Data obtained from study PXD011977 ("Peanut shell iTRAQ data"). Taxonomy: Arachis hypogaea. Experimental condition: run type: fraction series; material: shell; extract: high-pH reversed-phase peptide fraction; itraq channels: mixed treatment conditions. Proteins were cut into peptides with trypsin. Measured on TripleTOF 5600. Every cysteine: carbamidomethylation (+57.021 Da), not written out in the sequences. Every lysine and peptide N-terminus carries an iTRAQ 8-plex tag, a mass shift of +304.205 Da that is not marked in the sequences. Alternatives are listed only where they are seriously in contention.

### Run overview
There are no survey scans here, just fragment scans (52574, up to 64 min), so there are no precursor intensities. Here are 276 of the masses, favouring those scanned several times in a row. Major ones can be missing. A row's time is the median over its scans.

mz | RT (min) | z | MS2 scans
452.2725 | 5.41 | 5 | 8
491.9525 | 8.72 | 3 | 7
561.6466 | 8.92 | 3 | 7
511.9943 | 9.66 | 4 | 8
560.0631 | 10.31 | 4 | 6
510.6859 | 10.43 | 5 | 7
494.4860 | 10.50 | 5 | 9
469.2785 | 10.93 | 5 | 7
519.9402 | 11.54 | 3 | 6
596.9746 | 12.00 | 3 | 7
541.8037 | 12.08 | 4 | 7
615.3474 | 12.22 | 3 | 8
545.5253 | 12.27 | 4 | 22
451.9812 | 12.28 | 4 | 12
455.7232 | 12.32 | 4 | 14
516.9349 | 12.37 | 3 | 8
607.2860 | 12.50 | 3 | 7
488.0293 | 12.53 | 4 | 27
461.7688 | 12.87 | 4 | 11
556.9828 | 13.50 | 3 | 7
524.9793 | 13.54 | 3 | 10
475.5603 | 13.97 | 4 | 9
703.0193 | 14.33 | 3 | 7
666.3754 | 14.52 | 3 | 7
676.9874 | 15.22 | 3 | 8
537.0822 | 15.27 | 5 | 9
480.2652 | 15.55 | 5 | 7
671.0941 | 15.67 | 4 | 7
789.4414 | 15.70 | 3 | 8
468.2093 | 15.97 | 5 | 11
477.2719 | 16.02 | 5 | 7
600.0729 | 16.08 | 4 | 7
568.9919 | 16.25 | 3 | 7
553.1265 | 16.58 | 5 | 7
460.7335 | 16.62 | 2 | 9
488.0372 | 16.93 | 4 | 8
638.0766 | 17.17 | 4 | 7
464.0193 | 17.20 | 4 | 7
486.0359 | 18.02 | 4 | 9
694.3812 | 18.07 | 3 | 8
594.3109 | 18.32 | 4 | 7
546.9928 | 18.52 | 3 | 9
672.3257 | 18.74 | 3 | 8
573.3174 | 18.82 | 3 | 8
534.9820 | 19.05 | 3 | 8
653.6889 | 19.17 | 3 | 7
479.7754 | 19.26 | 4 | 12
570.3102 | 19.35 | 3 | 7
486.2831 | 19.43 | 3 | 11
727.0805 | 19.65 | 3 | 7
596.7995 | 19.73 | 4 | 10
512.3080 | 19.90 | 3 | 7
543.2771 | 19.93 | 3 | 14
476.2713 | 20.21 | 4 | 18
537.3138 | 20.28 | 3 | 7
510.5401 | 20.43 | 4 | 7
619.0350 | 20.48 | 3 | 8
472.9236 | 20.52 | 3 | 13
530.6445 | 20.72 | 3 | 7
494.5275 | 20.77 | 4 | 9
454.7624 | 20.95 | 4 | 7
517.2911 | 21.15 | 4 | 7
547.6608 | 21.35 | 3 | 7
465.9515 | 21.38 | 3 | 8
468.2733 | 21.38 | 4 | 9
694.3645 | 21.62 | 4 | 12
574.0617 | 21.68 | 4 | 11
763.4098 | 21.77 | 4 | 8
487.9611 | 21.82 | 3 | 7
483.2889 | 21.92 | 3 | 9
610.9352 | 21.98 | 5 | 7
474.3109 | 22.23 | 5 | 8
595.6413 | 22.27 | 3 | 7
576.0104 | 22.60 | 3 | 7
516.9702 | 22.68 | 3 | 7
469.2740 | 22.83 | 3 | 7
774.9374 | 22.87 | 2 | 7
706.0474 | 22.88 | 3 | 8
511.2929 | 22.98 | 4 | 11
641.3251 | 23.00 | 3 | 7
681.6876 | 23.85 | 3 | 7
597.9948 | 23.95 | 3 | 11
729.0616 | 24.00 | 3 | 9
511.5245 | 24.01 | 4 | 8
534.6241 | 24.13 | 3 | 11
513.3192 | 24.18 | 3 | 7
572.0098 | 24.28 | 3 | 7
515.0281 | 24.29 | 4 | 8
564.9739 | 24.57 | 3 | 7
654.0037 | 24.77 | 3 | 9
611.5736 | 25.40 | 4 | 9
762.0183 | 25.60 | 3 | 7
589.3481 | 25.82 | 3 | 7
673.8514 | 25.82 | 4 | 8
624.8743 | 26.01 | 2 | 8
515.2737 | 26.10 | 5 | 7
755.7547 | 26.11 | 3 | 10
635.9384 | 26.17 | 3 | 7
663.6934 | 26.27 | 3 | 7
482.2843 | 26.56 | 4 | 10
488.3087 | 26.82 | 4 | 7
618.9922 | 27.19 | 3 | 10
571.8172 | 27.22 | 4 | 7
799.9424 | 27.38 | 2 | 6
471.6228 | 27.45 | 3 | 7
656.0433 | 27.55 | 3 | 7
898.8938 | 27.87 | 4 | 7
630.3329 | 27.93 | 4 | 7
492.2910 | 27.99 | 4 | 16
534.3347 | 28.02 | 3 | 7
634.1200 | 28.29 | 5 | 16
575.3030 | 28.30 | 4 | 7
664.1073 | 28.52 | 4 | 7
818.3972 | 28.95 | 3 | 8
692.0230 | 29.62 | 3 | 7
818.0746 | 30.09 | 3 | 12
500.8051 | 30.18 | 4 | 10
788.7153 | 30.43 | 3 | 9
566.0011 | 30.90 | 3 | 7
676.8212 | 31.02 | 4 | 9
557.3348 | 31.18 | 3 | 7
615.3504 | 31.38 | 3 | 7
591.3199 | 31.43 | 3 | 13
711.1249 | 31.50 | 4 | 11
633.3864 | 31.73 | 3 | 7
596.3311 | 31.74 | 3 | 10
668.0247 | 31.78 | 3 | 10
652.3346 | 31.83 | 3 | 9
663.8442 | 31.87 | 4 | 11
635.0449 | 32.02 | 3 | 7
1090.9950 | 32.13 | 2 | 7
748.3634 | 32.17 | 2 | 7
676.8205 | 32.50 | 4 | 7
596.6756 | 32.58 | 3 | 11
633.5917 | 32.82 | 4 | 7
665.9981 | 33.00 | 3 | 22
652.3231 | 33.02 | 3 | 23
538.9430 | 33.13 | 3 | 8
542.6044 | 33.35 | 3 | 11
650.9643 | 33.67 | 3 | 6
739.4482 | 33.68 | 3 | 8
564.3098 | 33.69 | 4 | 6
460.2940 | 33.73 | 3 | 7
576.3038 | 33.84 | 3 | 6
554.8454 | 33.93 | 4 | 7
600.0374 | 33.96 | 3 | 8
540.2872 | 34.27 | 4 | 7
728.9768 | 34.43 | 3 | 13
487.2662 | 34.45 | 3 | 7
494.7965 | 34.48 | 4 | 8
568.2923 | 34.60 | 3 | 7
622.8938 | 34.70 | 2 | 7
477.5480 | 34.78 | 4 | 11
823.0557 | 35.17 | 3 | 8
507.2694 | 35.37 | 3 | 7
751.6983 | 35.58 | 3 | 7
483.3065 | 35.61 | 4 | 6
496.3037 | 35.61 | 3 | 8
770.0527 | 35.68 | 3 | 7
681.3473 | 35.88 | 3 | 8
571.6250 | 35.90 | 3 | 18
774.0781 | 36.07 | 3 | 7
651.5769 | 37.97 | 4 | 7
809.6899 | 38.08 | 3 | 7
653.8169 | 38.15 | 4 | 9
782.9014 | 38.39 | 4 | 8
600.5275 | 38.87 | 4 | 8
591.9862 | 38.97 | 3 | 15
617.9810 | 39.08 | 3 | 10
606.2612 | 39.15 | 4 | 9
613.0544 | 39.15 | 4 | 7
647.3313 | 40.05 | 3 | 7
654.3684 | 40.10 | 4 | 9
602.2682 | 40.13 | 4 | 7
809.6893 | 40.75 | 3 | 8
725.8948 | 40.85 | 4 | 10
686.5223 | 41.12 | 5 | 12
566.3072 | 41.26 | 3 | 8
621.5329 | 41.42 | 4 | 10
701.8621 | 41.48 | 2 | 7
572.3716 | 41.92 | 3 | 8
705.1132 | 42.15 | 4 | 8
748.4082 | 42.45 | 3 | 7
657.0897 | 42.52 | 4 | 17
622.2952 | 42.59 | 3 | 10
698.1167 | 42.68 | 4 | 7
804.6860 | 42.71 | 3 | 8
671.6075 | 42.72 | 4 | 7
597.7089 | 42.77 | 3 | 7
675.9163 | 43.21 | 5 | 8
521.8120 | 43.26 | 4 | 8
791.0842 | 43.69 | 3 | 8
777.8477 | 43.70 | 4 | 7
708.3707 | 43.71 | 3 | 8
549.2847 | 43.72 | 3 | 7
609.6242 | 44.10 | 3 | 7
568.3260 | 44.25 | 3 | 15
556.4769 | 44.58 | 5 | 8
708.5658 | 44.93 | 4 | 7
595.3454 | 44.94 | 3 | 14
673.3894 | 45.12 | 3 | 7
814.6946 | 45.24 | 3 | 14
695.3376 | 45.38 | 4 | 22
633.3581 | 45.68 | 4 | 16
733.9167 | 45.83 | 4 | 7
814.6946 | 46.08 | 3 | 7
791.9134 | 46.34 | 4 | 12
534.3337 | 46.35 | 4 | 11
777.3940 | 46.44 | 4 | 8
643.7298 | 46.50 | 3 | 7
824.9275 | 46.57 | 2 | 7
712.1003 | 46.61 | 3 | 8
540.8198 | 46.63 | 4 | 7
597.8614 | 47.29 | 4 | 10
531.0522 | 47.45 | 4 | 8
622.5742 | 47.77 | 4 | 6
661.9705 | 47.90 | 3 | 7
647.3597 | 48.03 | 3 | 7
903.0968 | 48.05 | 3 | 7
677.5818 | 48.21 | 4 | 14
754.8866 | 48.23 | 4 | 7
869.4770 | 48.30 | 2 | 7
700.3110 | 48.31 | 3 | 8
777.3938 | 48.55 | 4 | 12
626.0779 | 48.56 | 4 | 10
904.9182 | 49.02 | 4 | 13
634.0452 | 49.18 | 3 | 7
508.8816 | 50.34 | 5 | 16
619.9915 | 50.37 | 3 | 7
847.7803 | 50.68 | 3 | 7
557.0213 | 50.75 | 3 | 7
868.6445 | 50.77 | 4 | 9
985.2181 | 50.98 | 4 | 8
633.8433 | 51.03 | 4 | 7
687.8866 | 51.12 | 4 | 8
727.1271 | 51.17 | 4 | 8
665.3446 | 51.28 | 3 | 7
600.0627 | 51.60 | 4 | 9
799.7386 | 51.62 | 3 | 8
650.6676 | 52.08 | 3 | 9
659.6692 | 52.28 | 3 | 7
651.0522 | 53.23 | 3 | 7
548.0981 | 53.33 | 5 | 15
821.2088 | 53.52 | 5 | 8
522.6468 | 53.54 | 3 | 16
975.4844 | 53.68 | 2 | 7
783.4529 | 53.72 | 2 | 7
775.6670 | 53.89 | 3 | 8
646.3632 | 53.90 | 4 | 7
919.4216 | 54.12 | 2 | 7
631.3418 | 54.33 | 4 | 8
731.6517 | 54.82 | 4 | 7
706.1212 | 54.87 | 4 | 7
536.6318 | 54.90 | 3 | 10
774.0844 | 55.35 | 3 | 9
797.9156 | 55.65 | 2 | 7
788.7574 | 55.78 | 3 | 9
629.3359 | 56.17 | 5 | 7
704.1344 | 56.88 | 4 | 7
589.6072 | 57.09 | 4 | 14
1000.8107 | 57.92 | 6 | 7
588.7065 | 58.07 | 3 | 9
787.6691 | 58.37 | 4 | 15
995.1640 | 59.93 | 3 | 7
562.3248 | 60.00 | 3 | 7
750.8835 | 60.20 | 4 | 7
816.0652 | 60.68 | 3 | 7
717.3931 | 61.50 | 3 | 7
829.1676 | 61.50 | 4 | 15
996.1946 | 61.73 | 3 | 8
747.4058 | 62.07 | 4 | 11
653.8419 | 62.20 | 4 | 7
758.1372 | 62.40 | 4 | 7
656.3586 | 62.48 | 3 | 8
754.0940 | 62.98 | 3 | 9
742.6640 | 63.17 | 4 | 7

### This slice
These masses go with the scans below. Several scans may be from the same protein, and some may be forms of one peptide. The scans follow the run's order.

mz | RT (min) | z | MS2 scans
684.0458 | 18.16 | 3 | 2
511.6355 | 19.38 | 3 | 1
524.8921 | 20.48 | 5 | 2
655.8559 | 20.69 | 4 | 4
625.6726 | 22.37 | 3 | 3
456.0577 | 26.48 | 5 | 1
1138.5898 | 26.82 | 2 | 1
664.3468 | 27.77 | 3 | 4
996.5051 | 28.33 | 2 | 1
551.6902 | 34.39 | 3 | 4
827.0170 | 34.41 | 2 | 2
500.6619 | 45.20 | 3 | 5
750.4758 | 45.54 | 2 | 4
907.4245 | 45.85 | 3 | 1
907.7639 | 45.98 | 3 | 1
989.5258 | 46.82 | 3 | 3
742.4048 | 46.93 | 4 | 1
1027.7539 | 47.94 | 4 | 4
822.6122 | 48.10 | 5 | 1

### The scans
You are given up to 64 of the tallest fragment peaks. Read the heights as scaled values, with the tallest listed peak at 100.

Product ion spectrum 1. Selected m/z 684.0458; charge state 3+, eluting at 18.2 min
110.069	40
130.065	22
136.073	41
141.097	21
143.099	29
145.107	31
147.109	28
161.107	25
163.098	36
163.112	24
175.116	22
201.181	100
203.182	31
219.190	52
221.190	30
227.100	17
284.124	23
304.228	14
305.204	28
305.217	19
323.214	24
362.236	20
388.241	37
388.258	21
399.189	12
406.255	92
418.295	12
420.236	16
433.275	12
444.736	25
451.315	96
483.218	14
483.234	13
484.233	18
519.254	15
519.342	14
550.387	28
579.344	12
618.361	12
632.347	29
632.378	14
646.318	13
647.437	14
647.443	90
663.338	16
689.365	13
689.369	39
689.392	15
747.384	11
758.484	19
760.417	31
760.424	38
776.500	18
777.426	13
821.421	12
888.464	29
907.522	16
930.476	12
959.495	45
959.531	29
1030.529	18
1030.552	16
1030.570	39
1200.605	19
Assignments: 451.315 y1, 406.255 b1, 959.495 b7, 689.369 b4, 760.417 b5, 888.464 b6, 632.347 b3, 550.387 y2, 284.124 PEG internal, 758.484 y4-H2O, 1030.552 b8, 907.522 y5, 483.218 PEGAQ internal, 647.437 y3
Candidates, best first:
#1 TPEGAQAALMEPVK (99%)

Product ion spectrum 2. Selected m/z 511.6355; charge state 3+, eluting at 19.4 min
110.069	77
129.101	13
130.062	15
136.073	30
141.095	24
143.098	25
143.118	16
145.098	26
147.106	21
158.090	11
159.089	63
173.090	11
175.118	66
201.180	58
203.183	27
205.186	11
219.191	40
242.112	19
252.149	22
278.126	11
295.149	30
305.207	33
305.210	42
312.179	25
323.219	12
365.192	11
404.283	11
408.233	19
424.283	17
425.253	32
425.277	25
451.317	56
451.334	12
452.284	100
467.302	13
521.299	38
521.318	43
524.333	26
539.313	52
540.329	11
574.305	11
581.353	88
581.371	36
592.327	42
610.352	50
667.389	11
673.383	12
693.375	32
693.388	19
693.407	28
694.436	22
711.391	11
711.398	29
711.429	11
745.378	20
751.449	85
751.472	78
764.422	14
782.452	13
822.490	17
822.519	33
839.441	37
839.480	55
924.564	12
Assignments: 452.284 b1, 581.353 y5, 751.449 y7, 110.069 imm. H, 175.118 y1, 539.313 b2, 610.352 b3, 521.299 b2-H2O, 839.441 b6, 295.149 y2-NH3, 711.398 b4, 524.333 y4, 145.098 AT-CO internal, 312.179 y2, 694.436 y6, 408.233 y3-NH3, 693.388 b4-H2O, 424.283 a1, 822.490 y8, 764.422 b5-H2O, 158.090 y1-NH3, 173.090 AT internal
Candidates, best first:
#1 FSATAGLGVIHR (99%)

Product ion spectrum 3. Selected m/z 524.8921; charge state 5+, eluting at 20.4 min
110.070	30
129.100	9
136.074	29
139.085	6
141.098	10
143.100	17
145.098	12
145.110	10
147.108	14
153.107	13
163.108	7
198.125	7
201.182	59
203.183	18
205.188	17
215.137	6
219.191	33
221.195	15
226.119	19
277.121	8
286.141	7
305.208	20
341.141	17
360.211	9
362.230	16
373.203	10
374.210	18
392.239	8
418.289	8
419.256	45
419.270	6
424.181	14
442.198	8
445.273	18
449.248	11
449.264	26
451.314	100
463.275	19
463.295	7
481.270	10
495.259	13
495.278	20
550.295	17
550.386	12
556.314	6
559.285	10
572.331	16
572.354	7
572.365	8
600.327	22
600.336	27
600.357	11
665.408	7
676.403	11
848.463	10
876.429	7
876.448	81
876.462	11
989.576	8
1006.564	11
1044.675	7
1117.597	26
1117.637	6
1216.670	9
Assignments: 451.314 y1, 876.448 b5, 110.070 imm. H, 600.336 b3, 1117.597 b7, 600.327 b8-NH3++, 495.278 b6++, 463.275 b2, 226.119 QP internal, 445.273 b2-H2O, 374.210 b4++, 341.141 PQD internal, 550.295 b7-H2O++, 362.230 b1, 550.386 y2, 360.211 y4-NH3++, 1216.670 b8, 572.354 a3, 665.408 y3, 286.141 VAD internal, 198.125 QP-CO internal
Candidates, best first:
#1 GTHFEIQVQPQDTVADVK (99%)

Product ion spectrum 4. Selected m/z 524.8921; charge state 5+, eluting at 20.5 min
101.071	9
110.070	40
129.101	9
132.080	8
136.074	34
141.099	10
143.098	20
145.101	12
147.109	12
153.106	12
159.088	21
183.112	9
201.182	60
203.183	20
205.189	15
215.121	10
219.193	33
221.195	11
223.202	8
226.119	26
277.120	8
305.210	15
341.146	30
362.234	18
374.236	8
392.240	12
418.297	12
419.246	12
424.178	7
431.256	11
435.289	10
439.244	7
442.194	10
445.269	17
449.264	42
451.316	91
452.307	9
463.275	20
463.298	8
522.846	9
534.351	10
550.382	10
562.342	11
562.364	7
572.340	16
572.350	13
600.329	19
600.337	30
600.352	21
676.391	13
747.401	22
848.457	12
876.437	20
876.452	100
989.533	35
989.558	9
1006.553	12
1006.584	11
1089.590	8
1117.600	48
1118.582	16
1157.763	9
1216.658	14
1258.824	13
Same precursor as scan 3 and at about the same time. The peaks in common include scan 3's b1, b2, b3, b5, b7, b8, y1 and y2.
Assignments: 876.452 b5, 451.316 y1, 1117.600 b7, 110.070 imm. H, 989.533 b6, 600.337 b3, 341.146 PQD internal, 226.119 QP internal, 747.401 b4, 463.275 b2, 600.329 b8-NH3++, 362.234 b1, 445.269 b2-H2O, 305.210 whole tag, 1216.658 b8, 572.350 a3, 848.457 a5, 550.382 y2, 442.194 PQDT internal, 435.289 a2, 101.071 imm. Q, 1089.590 a7
Candidates, best first:
#1 GTHFEIQVQPQDTVADVK (99%)

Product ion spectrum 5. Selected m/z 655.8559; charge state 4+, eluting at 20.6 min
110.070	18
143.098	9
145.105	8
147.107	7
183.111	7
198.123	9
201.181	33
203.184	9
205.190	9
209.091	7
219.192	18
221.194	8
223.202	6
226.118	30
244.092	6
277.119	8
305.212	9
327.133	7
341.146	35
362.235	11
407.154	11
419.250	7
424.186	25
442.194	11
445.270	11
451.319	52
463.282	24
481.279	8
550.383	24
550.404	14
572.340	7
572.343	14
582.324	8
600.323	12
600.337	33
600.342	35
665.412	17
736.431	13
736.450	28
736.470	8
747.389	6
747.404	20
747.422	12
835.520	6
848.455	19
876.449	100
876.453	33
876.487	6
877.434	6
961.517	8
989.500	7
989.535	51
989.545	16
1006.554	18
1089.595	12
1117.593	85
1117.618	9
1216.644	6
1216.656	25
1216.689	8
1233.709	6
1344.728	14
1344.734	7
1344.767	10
Same neutral mass as scan 3, at another charge and at about the same time. The peaks in common include that scan's b2, b3, b5, b7, b8, y1, y2 and y3.
Assignments: 1117.593 b7, 451.319 y1, 989.535 b6, 341.146 PQD internal, 600.342 b3, 876.453 b5, 226.118 QP internal, 736.450 y4, 1216.656 b8, 463.282 b2, 550.383 y2, 747.404 b4, 848.455 a5, 110.070 imm. H, 665.412 y3, 572.343 a3, 1344.728 b9, 1089.595 a7, 600.323 b8-NH3++, 362.235 b1, 445.270 b2-H2O, 442.194 PQDT internal, 198.123 QP-CO internal, 305.212 whole tag, 582.324 b3-H2O, 277.119 FE internal, 244.092 QD internal, 835.520 y5
Candidates, best first:
#1 GTHFEIQVQPQDTVADVK (99%)

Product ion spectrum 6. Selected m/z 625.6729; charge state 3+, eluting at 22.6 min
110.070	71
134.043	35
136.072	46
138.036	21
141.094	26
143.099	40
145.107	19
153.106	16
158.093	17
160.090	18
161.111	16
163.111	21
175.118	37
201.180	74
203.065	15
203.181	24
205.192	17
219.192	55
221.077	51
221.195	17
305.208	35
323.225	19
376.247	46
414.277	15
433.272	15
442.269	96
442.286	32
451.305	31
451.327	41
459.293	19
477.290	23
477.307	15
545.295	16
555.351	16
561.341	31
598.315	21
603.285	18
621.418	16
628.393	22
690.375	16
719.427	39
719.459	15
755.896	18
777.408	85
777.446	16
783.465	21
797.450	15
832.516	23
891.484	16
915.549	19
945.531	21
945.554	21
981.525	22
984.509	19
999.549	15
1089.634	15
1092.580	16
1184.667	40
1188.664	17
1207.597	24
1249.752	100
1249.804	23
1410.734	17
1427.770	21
Assignments: 442.269 b1, 777.408 y7, 110.070 imm. H, 175.118 y1, 561.341 y5, 1207.597 y11, 981.525 b6-H2O, 783.465 b4, 158.093 y1-NH3, 555.351 b2, 690.375 y6, 414.277 a1, 999.549 b6
Candidates, best first:
#1 HILDESVSEVVTSR (99%)

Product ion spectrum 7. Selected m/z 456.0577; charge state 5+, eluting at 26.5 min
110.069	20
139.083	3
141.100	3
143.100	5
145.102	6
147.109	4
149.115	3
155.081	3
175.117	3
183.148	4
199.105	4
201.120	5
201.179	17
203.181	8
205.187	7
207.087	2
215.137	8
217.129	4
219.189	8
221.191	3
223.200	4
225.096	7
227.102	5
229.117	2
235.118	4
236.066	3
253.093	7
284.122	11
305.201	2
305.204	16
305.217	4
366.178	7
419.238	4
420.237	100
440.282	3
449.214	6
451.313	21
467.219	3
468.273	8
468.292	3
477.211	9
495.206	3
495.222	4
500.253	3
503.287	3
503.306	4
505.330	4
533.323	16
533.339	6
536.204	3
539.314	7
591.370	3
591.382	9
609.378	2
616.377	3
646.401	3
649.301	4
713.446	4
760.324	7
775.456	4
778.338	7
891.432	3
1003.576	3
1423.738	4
Assignments: 420.237 b1, 451.313 y1, 110.069 imm. H, 533.323 b2, 284.122 PEG internal, 591.382 y3-H2O, 253.093 DH internal, 366.178 IDH internal, 225.096 DH-CO internal, 227.102 PE internal, 505.330 a2, 235.118 HP internal, 495.222 EIDH internal, 1423.738 b10, 775.456 b4, 646.401 b3, 1003.576 b6, 155.081 GP internal, 305.201 y3++, 609.378 y3, 229.117 ID internal
Candidates, best first:
#1 DILEIDHPEGPFGTK (99%)

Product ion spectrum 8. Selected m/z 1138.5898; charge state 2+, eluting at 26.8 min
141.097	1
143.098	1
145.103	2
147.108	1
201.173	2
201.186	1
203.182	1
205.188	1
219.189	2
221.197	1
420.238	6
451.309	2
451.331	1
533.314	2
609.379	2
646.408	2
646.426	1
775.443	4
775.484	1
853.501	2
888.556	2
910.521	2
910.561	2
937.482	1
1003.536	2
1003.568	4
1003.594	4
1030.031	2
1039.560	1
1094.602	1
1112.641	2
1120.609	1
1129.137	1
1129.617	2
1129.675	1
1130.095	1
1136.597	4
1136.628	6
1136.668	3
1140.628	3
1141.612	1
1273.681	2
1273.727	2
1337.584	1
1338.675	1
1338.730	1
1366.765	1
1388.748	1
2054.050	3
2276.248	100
Same neutral mass as scan 7, in a different charge state and at about the same time. Shared peaks include that scan's b1, b2, b3, b4, b6, y1 and y3.
Assignments: 420.238 b1, 1136.628 y8, 1003.568 b6, 775.443 b4, 1140.628 b7, 853.501 y5, 451.309 y1, 910.521 y6, 533.314 b2, 1129.617 prec-H2O++, 609.379 y3, 646.408 b3, 1273.681 y9, 1130.095 prec-NH3++, 1039.560 y7
Candidates, best first:
#1 DILEIDHPEGPFGTK (99%)

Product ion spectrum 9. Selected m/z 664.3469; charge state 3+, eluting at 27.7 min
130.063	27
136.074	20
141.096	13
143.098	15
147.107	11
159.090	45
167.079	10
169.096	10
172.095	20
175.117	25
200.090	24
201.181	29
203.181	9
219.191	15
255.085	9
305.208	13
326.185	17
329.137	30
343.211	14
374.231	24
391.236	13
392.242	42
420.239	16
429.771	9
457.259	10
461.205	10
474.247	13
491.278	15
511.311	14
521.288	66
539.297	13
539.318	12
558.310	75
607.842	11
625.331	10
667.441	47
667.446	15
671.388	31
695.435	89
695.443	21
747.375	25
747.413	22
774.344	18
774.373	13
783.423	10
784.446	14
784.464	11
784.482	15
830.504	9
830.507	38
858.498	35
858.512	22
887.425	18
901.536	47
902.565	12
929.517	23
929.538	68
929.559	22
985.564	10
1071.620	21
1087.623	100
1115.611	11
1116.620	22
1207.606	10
Assignments: 558.310 y5, 521.288 b2, 392.242 b1, 671.388 y6, 747.375 b4, 175.117 y1, 326.185 y3-NH3, 343.211 y3, 784.464 y7, 461.205 EPSF internal, 457.259 y4
Candidates, best first:
#1 SEPEPSFEILTNPAR (99%)

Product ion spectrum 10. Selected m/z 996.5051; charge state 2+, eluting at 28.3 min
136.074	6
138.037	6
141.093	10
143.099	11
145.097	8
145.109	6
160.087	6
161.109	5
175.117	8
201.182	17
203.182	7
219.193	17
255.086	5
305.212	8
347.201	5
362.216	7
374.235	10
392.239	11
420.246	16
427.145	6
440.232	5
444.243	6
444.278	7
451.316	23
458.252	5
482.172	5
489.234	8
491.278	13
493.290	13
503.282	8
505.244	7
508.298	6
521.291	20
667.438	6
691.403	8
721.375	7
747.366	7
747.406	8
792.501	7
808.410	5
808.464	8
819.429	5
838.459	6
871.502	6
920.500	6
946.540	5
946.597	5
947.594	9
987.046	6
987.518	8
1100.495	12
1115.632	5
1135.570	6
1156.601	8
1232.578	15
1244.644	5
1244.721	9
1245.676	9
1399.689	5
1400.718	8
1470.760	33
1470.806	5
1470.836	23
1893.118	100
Assignments: 1470.760 y13, 521.291 b2, 493.290 a2, 392.239 b1, 175.117 y1, 305.212 whole tag, 503.282 b2-H2O, 987.518 prec-NH3++, 747.366 b4, 1244.644 y11, 440.232 y4-NH3
Candidates, best first:
#1 SEPEPSFEILTNPAR via the M+1 peak (55%)

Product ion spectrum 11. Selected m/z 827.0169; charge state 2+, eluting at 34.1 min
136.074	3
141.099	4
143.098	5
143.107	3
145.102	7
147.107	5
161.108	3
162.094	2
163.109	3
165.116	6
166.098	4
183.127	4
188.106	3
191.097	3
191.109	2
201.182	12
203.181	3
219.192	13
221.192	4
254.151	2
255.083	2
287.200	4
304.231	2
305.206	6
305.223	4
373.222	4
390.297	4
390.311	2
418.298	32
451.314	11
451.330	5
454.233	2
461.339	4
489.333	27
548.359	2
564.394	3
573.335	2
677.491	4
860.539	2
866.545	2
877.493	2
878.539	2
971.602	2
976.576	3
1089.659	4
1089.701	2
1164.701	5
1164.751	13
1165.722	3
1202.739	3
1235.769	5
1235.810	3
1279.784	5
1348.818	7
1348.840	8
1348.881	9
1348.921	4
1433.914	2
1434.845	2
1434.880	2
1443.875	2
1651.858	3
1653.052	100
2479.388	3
Assignments: 1653.052 prec, 418.298 b1, 489.333 b2, 1164.751 y8, 451.314 y1, 1235.769 y9, 390.297 a1, 1089.659 b8, 677.491 y3, 461.339 a2, 976.576 b7, 564.394 y2, 1202.739 b9, 877.493 b6
Candidates, best first:
#1 LAPSGFVLLK (99%)

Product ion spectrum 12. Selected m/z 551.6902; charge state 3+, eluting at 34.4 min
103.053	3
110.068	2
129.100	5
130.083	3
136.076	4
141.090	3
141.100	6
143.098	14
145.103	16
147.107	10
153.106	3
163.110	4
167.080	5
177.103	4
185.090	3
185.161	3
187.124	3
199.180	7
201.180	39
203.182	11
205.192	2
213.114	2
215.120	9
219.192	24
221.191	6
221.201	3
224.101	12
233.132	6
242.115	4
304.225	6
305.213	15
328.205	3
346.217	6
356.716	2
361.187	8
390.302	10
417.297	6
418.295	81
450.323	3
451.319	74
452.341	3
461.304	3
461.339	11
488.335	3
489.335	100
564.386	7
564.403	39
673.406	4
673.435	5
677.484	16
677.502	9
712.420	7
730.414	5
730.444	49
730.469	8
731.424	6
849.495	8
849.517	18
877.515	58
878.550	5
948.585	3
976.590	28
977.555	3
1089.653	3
The same neutral mass as scan 11, in a different charge state and at about the same time. Shared peaks include that scan's b1, b2, b7, b8, y1, y2 and y3.
Assignments: 489.335 b2, 418.295 b1, 451.319 y1, 877.515 b6, 730.444 b5, 564.403 y2, 976.590 b7, 849.517 a6, 677.484 y3, 305.213 whole tag, 224.101 PSG-H2O internal, 461.339 a2, 390.302 a1, 712.420 b5-H2O, 167.080 PS-H2O internal, 673.406 b4, 242.115 PSG internal, 185.090 PS internal, 948.585 a7, 1089.653 b8
Candidates, best first:
#1 LAPSGFVLLK (99%)

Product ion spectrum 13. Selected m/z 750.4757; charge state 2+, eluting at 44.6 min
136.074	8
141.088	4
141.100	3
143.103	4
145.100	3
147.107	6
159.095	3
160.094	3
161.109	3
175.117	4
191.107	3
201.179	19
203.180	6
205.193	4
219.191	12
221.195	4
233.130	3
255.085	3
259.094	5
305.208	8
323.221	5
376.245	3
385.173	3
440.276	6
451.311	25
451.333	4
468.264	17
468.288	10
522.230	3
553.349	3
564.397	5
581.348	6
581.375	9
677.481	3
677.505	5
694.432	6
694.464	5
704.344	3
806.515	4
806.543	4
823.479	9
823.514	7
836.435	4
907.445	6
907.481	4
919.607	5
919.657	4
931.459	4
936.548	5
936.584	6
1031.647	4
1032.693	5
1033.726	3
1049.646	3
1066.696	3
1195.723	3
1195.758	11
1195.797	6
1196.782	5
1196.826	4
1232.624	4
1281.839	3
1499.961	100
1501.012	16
Assignments: 1499.961 prec, 451.311 y1, 468.264 b1, 823.479 b4, 305.208 whole tag, 136.074 imm. Y, 440.276 a1, 694.432 b3, 581.348 b2, 936.584 b5, 1032.693 y6, 564.397 y2, 919.607 y5, 806.515 y4, 1031.647 b6-H2O, 1049.646 b6, 677.481 y3
Candidates, best first:
#1 YLLELLK (99%)

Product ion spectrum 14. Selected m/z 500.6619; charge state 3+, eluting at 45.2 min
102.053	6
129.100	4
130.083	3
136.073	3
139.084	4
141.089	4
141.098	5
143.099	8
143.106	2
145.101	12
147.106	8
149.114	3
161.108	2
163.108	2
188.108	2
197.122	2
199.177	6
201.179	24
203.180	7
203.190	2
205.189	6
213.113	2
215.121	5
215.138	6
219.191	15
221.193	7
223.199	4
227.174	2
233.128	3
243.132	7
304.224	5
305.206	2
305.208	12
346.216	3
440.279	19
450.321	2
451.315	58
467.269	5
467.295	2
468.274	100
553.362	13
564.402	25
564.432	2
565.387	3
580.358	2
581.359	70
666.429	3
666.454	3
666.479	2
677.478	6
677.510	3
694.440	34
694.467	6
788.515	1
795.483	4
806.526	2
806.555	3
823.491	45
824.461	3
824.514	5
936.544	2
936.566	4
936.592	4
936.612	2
Same neutral mass as scan 13, in a different charge state. Recurring here: scan 13's b2, b3, b4, b5, y1, y2, y3 and y4.
Assignments: 468.274 b1, 581.359 b2, 451.315 y1, 823.491 b4, 694.440 b3, 564.402 y2, 440.279 a1, 553.362 a2, 243.132 LE internal, 215.138 LE-CO internal, 677.478 y3, 936.566 b5, 795.483 a4, 666.454 a3, 136.073 imm. Y, 806.526 y4, 227.174 LL internal, 788.515 y4-H2O
Candidates, best first:
#1 YLLELLK (99%)

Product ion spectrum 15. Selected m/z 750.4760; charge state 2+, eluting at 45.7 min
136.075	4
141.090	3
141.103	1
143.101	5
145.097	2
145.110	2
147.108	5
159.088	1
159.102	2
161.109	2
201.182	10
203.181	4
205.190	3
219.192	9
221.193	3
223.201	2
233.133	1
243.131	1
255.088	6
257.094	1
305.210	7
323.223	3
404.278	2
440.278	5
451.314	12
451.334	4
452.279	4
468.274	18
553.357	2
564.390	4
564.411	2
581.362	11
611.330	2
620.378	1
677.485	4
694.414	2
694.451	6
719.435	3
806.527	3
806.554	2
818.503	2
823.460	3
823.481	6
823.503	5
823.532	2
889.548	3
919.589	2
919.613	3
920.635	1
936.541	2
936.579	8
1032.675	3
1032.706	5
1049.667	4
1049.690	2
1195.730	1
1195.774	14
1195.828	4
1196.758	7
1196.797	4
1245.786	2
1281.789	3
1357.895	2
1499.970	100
Same precursor as scan 13. The peaks in common include that scan's b5, b6, y1, y2, y3, y4, y5 and y6.
Assignments: 1499.970 prec, 468.274 b1, 451.314 y1, 581.362 b2, 936.579 b5, 694.451 b3, 823.481 b4, 440.278 a1, 1032.706 y6, 136.075 imm. Y, 1049.667 b6, 677.485 y3, 806.527 y4, 919.613 y5, 553.357 a2, 564.411 y2
Candidates, best first:
#1 YLLELLK (99%)

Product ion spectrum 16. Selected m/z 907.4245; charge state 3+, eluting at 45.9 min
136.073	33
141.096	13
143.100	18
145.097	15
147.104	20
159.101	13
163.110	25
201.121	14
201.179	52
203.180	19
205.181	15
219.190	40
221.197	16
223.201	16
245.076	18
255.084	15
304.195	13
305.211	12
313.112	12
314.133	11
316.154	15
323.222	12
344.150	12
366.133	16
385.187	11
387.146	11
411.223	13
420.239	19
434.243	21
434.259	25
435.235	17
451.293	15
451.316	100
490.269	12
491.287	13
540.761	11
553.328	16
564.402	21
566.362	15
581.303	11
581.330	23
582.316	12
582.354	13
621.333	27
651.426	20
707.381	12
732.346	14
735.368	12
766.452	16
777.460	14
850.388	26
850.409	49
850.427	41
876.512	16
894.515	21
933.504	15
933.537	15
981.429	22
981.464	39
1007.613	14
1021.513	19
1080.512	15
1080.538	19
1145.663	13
Assignments: 451.316 y1, 850.409 b6, 621.333 b4, 981.429 b7, 894.515 y5, 564.402 y2, 651.426 y3, 766.452 y4, 876.512 y5-H2O, 1080.512 b8, 1007.613 y6, 305.211 whole tag, 735.368 b5, 707.381 a5, 387.146 ADEA internal
Candidates, best first:
#1 GGAMNDMVSCADEAIQDSIK (99%)

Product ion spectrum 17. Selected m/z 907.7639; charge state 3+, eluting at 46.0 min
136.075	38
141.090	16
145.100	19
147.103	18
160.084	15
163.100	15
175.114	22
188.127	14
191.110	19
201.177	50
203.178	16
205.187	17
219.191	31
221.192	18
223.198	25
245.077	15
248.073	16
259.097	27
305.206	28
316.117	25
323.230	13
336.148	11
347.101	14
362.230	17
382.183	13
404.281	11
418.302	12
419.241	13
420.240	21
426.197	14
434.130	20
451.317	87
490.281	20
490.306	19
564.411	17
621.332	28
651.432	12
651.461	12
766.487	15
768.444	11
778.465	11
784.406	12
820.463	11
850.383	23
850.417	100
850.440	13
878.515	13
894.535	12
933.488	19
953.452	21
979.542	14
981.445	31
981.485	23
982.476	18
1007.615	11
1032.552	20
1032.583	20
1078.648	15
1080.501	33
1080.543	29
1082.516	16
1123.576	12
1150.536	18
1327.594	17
Assignments: 850.417 b6, 451.317 y1, 1080.501 b8, 981.445 b7, 621.332 b4, 316.117 ADE internal, 953.452 a7, 1150.536 b9-NH3, 362.230 b1, 1327.594 b10, 564.411 y2, 1078.648 y7, 347.101 CAD internal, 651.432 y3, 894.535 y5, 1007.615 y6
Candidates, best first:
#1 GGAMNDMVSCADEAIQDSIK via the M+1 peak (99%)

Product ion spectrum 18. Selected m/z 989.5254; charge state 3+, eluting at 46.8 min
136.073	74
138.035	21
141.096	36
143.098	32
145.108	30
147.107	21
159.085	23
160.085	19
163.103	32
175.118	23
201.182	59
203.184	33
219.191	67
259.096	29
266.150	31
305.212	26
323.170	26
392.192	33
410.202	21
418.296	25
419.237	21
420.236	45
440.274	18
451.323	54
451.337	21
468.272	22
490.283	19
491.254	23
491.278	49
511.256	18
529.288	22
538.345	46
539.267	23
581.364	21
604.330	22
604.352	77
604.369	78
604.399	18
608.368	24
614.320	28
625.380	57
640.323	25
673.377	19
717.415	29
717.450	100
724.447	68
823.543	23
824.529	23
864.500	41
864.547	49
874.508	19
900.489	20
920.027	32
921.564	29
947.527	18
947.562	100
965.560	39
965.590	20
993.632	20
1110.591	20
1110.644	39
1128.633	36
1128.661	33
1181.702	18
Assignments: 717.450 b4, 947.562 b6-H2O, 604.352 b3, 724.447 y4, 625.380 y3, 451.323 y1, 491.278 b2, 538.345 y2, 420.236 b1, 864.500 b5, 965.560 b6, 1128.633 b7, 920.027 y16++, 266.150 PPA internal, 323.170 PPAG internal, 305.212 whole tag, 608.368 y3-NH3, 410.202 PPAGS internal, 993.632 y7, 1181.702 y9
Candidates, best first:
#1 DAILFTYPPAGSFTSTGLVVSSK (99%)

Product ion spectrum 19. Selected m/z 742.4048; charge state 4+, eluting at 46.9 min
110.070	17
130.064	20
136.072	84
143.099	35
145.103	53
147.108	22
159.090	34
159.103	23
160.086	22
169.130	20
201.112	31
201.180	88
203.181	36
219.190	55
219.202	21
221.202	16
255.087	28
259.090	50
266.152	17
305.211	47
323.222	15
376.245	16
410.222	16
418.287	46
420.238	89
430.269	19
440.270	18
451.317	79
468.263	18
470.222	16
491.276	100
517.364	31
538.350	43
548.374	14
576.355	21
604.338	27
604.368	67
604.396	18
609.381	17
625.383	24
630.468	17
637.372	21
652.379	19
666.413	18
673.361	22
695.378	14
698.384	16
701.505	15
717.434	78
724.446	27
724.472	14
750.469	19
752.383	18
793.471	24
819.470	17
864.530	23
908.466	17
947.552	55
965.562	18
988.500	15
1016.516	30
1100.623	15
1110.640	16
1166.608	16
Same neutral mass as scan 18, in a different charge state and at about the same time. Shared peaks include that scan's b1, b2, b4, b6, y1, y2, y3 and y4.
Assignments: 491.276 b2, 420.238 b1, 451.317 y1, 717.434 b4, 604.368 b3, 947.552 b6-H2O, 305.211 whole tag, 538.350 y2, 724.446 y4, 625.383 y3, 576.355 a3, 965.562 b6, 266.152 PPA internal
Candidates, best first:
#1 DAILFTYPPAGSFTSTGLVVSSK (90%)

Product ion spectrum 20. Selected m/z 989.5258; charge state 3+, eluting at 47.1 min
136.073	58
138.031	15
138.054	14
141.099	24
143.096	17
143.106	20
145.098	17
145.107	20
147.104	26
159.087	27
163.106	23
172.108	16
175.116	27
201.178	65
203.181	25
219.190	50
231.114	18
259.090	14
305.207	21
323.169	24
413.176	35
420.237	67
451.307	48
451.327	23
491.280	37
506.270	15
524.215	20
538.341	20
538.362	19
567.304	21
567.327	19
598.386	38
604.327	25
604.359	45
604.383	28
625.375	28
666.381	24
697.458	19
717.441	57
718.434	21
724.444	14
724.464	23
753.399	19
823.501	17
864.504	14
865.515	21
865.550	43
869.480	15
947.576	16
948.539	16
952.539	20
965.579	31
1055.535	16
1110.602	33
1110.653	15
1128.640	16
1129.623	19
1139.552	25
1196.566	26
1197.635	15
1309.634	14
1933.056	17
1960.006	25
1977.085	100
Same precursor as scan 18 and at about the same time. Shared peaks include that scan's b3, b4, b5, b6, b7, y2, y3 and y4.
Assignments: 420.237 b1, 136.073 imm. Y, 717.441 b4, 604.359 b3, 491.280 b2, 1110.602 b7-H2O, 965.579 b6, 625.375 y3, 323.169 PPAG internal, 538.341 y2, 1128.640 b7, 864.504 b5, 724.444 y4
Candidates, best first:
#1 DAILFTYPPAGSFTSTGLVVSSK (90%)

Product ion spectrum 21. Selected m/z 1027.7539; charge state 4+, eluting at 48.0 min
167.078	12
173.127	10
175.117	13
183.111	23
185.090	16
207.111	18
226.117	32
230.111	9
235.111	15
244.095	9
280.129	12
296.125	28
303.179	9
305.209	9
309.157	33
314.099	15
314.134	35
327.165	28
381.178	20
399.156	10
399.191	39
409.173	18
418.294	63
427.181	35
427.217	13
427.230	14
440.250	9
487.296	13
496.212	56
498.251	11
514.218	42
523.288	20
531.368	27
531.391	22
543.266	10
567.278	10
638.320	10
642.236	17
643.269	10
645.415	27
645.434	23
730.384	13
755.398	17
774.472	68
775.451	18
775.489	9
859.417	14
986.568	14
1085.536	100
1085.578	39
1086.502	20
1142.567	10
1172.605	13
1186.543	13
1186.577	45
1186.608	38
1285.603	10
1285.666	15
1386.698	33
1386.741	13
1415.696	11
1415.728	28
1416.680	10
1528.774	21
Assignments: 1085.536 y9, 774.472 b4, 418.294 b1, 1186.577 y10, 314.134 PSE internal, 309.157 PQT-H2O internal, 1386.698 y12, 327.165 PQT internal, 296.125 PSE-H2O internal, 645.415 b3, 531.391 b2, 1528.774 b11, 642.236 PDGEEN internal, 859.417 y7, 730.384 y6, 427.217 LPSE internal, 1172.605 b8, 487.296 y4, 175.117 y1, 1415.696 b10, 543.266 y9++, 440.250 PQTI internal, 230.111 ASA internal, 303.179 y2
Candidates, best first:
#1 LINEPDGEENLPSELASAVPQTITVTPEENEAIQR (90%)

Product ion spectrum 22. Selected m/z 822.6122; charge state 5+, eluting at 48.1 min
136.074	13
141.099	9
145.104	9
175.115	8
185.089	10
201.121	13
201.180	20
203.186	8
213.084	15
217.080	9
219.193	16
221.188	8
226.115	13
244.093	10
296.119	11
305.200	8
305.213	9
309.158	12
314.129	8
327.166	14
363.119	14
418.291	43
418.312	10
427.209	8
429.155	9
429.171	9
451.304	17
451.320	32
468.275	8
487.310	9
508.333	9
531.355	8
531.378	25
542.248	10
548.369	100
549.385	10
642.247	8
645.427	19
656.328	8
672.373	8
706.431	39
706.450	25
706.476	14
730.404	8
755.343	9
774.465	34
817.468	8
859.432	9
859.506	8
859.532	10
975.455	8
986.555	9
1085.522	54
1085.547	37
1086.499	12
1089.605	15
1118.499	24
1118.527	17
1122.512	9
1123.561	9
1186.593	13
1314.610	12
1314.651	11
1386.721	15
Assignments: 1085.522 y9, 418.291 b1, 774.465 b4, 531.378 b2, 645.427 b3, 327.166 PQT internal, 1186.593 y10, 309.158 PQT-H2O internal, 859.432 y7, 305.213 whole tag, 986.555 b6
Candidates, best first:
#1 LINEPDGEENLPSELASAVPQTITVTPEENEAIQR via the M+1 peak (35%)
#2 LINEPDGEEN[+0.9840]LPSELASAVPQTITVTPEENEAIQR (20%)

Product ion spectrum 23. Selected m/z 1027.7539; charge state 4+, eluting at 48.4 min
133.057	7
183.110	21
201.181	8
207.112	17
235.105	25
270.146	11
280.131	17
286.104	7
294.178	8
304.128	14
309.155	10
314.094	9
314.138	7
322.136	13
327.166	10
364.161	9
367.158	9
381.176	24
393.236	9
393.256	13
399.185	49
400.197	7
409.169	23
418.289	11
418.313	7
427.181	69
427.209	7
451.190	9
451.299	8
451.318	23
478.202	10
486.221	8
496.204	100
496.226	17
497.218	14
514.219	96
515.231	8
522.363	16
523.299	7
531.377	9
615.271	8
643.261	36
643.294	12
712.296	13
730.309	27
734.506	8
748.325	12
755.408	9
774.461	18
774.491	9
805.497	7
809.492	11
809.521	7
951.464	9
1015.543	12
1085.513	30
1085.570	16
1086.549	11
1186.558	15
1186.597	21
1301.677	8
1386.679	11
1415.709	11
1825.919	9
The same precursor as scan 21 and at about the same time. Shared peaks include that scan's b1, b4, y9, y10 and y12.
Assignments: 1085.513 y9, 774.461 b4, 1186.558 y10, 1386.679 y12, 418.289 b1, 531.377 b2, 1825.919 y16, 486.221 y8-NH3++
Candidates, best first:
#1 LINEPDGEENLPSELASAVPQTITVTPEENEAIQR (90%)

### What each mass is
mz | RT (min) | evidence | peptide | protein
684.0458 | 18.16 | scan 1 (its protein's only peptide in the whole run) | TPEGAQAALMEPVK | RRM domain-containing protein (A0A445DYM4) (rests on one peptide)
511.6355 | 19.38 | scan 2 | FSATAGLGVIHR | 26S proteasome non-ATPase regulatory subunit 1 homolog (A0A444ZUD7)
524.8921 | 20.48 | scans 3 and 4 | GTHFEIQVQPQDTVADVK | DNA repair protein RAD23 (A0A445D9W3)
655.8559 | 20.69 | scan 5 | GTHFEIQVQPQDTVADVK | DNA repair protein RAD23 (A0A445D9W3)
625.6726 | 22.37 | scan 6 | HILDESVSEVVTSR | Signal peptidase complex subunit 2 (A0A444YD49)
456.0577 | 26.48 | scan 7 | DILEIDHPEGPFGTK | Cytochrome c oxidase subunit 5b-2 (A0A445BQC1)
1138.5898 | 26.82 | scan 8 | DILEIDHPEGPFGTK | Cytochrome c oxidase subunit 5b-2 (A0A445BQC1)
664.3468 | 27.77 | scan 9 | SEPEPSFEILTNPAR | 26S proteasome non-ATPase regulatory subunit 1 homolog (A0A444ZUD7)
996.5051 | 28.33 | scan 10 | SEPEPSFEILTNPAR via the M+1 peak (uncertain) | 26S proteasome non-ATPase regulatory subunit 1 homolog (A0A444ZUD7), if the peptide is right
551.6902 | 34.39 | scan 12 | LAPSGFVLLK | 26S proteasome non-ATPase regulatory subunit 1 homolog (A0A444ZUD7)
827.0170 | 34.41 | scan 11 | LAPSGFVLLK | 26S proteasome non-ATPase regulatory subunit 1 homolog (A0A444ZUD7)
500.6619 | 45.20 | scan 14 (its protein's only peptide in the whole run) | YLLELLK | dihydroxy-acid dehydratase (A0A445DJW8) (rests on one peptide)
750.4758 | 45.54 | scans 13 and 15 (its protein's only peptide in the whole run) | YLLELLK | dihydroxy-acid dehydratase (A0A445DJW8) (rests on one peptide)
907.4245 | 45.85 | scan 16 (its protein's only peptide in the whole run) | GGAMNDMVSCADEAIQDSIK | Protein FAM136A (A0A444XBH5) (rests on one peptide)
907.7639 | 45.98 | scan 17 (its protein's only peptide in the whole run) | GGAMNDMVSCADEAIQDSIK via the M+1 peak | Protein FAM136A (A0A444XBH5) (rests on one peptide)
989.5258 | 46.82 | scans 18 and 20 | DAILFTYPPAGSFTSTGLVVSSK | Signal peptidase complex subunit 2 (A0A444YD49)
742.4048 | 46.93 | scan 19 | DAILFTYPPAGSFTSTGLVVSSK | Signal peptidase complex subunit 2 (A0A444YD49)
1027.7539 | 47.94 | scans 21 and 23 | LINEPDGEENLPSELASAVPQTITVTPEENEAIQR | DNA repair protein RAD23 (A0A445D9W3)
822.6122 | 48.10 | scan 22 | LINEPDGEENLPSELASAVPQTITVTPEENEAIQR via the M+1 peak (only a guess) | DNA repair protein RAD23 (A0A445D9W3), if the peptide is right

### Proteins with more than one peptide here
- Scans 2, 9, 11 and 12: 3 peptides of 26S proteasome non-ATPase regulatory subunit 1 homolog (Ahy_B03g062436, A0A444ZUD7). These scans cover residues 440-451, 929-943 and 965-974 of its 1027 residues. Scan 10 may belong here too.
- Scans 3, 4, 5, 21 and 23: 2 peptides of DNA repair protein RAD23 (Ahy_A04g017094, A0A445D9W3). These scans cover residues 87-104 and 489-523 of its 561 residues. Scan 22 may belong here too.
- Scans 6, 18, 19 and 20: 2 peptides of Signal peptidase complex subunit 2 (Ahy_B07g087867, A0A444YD49). These scans cover residues 19-32 and 93-115 of its 181 residues.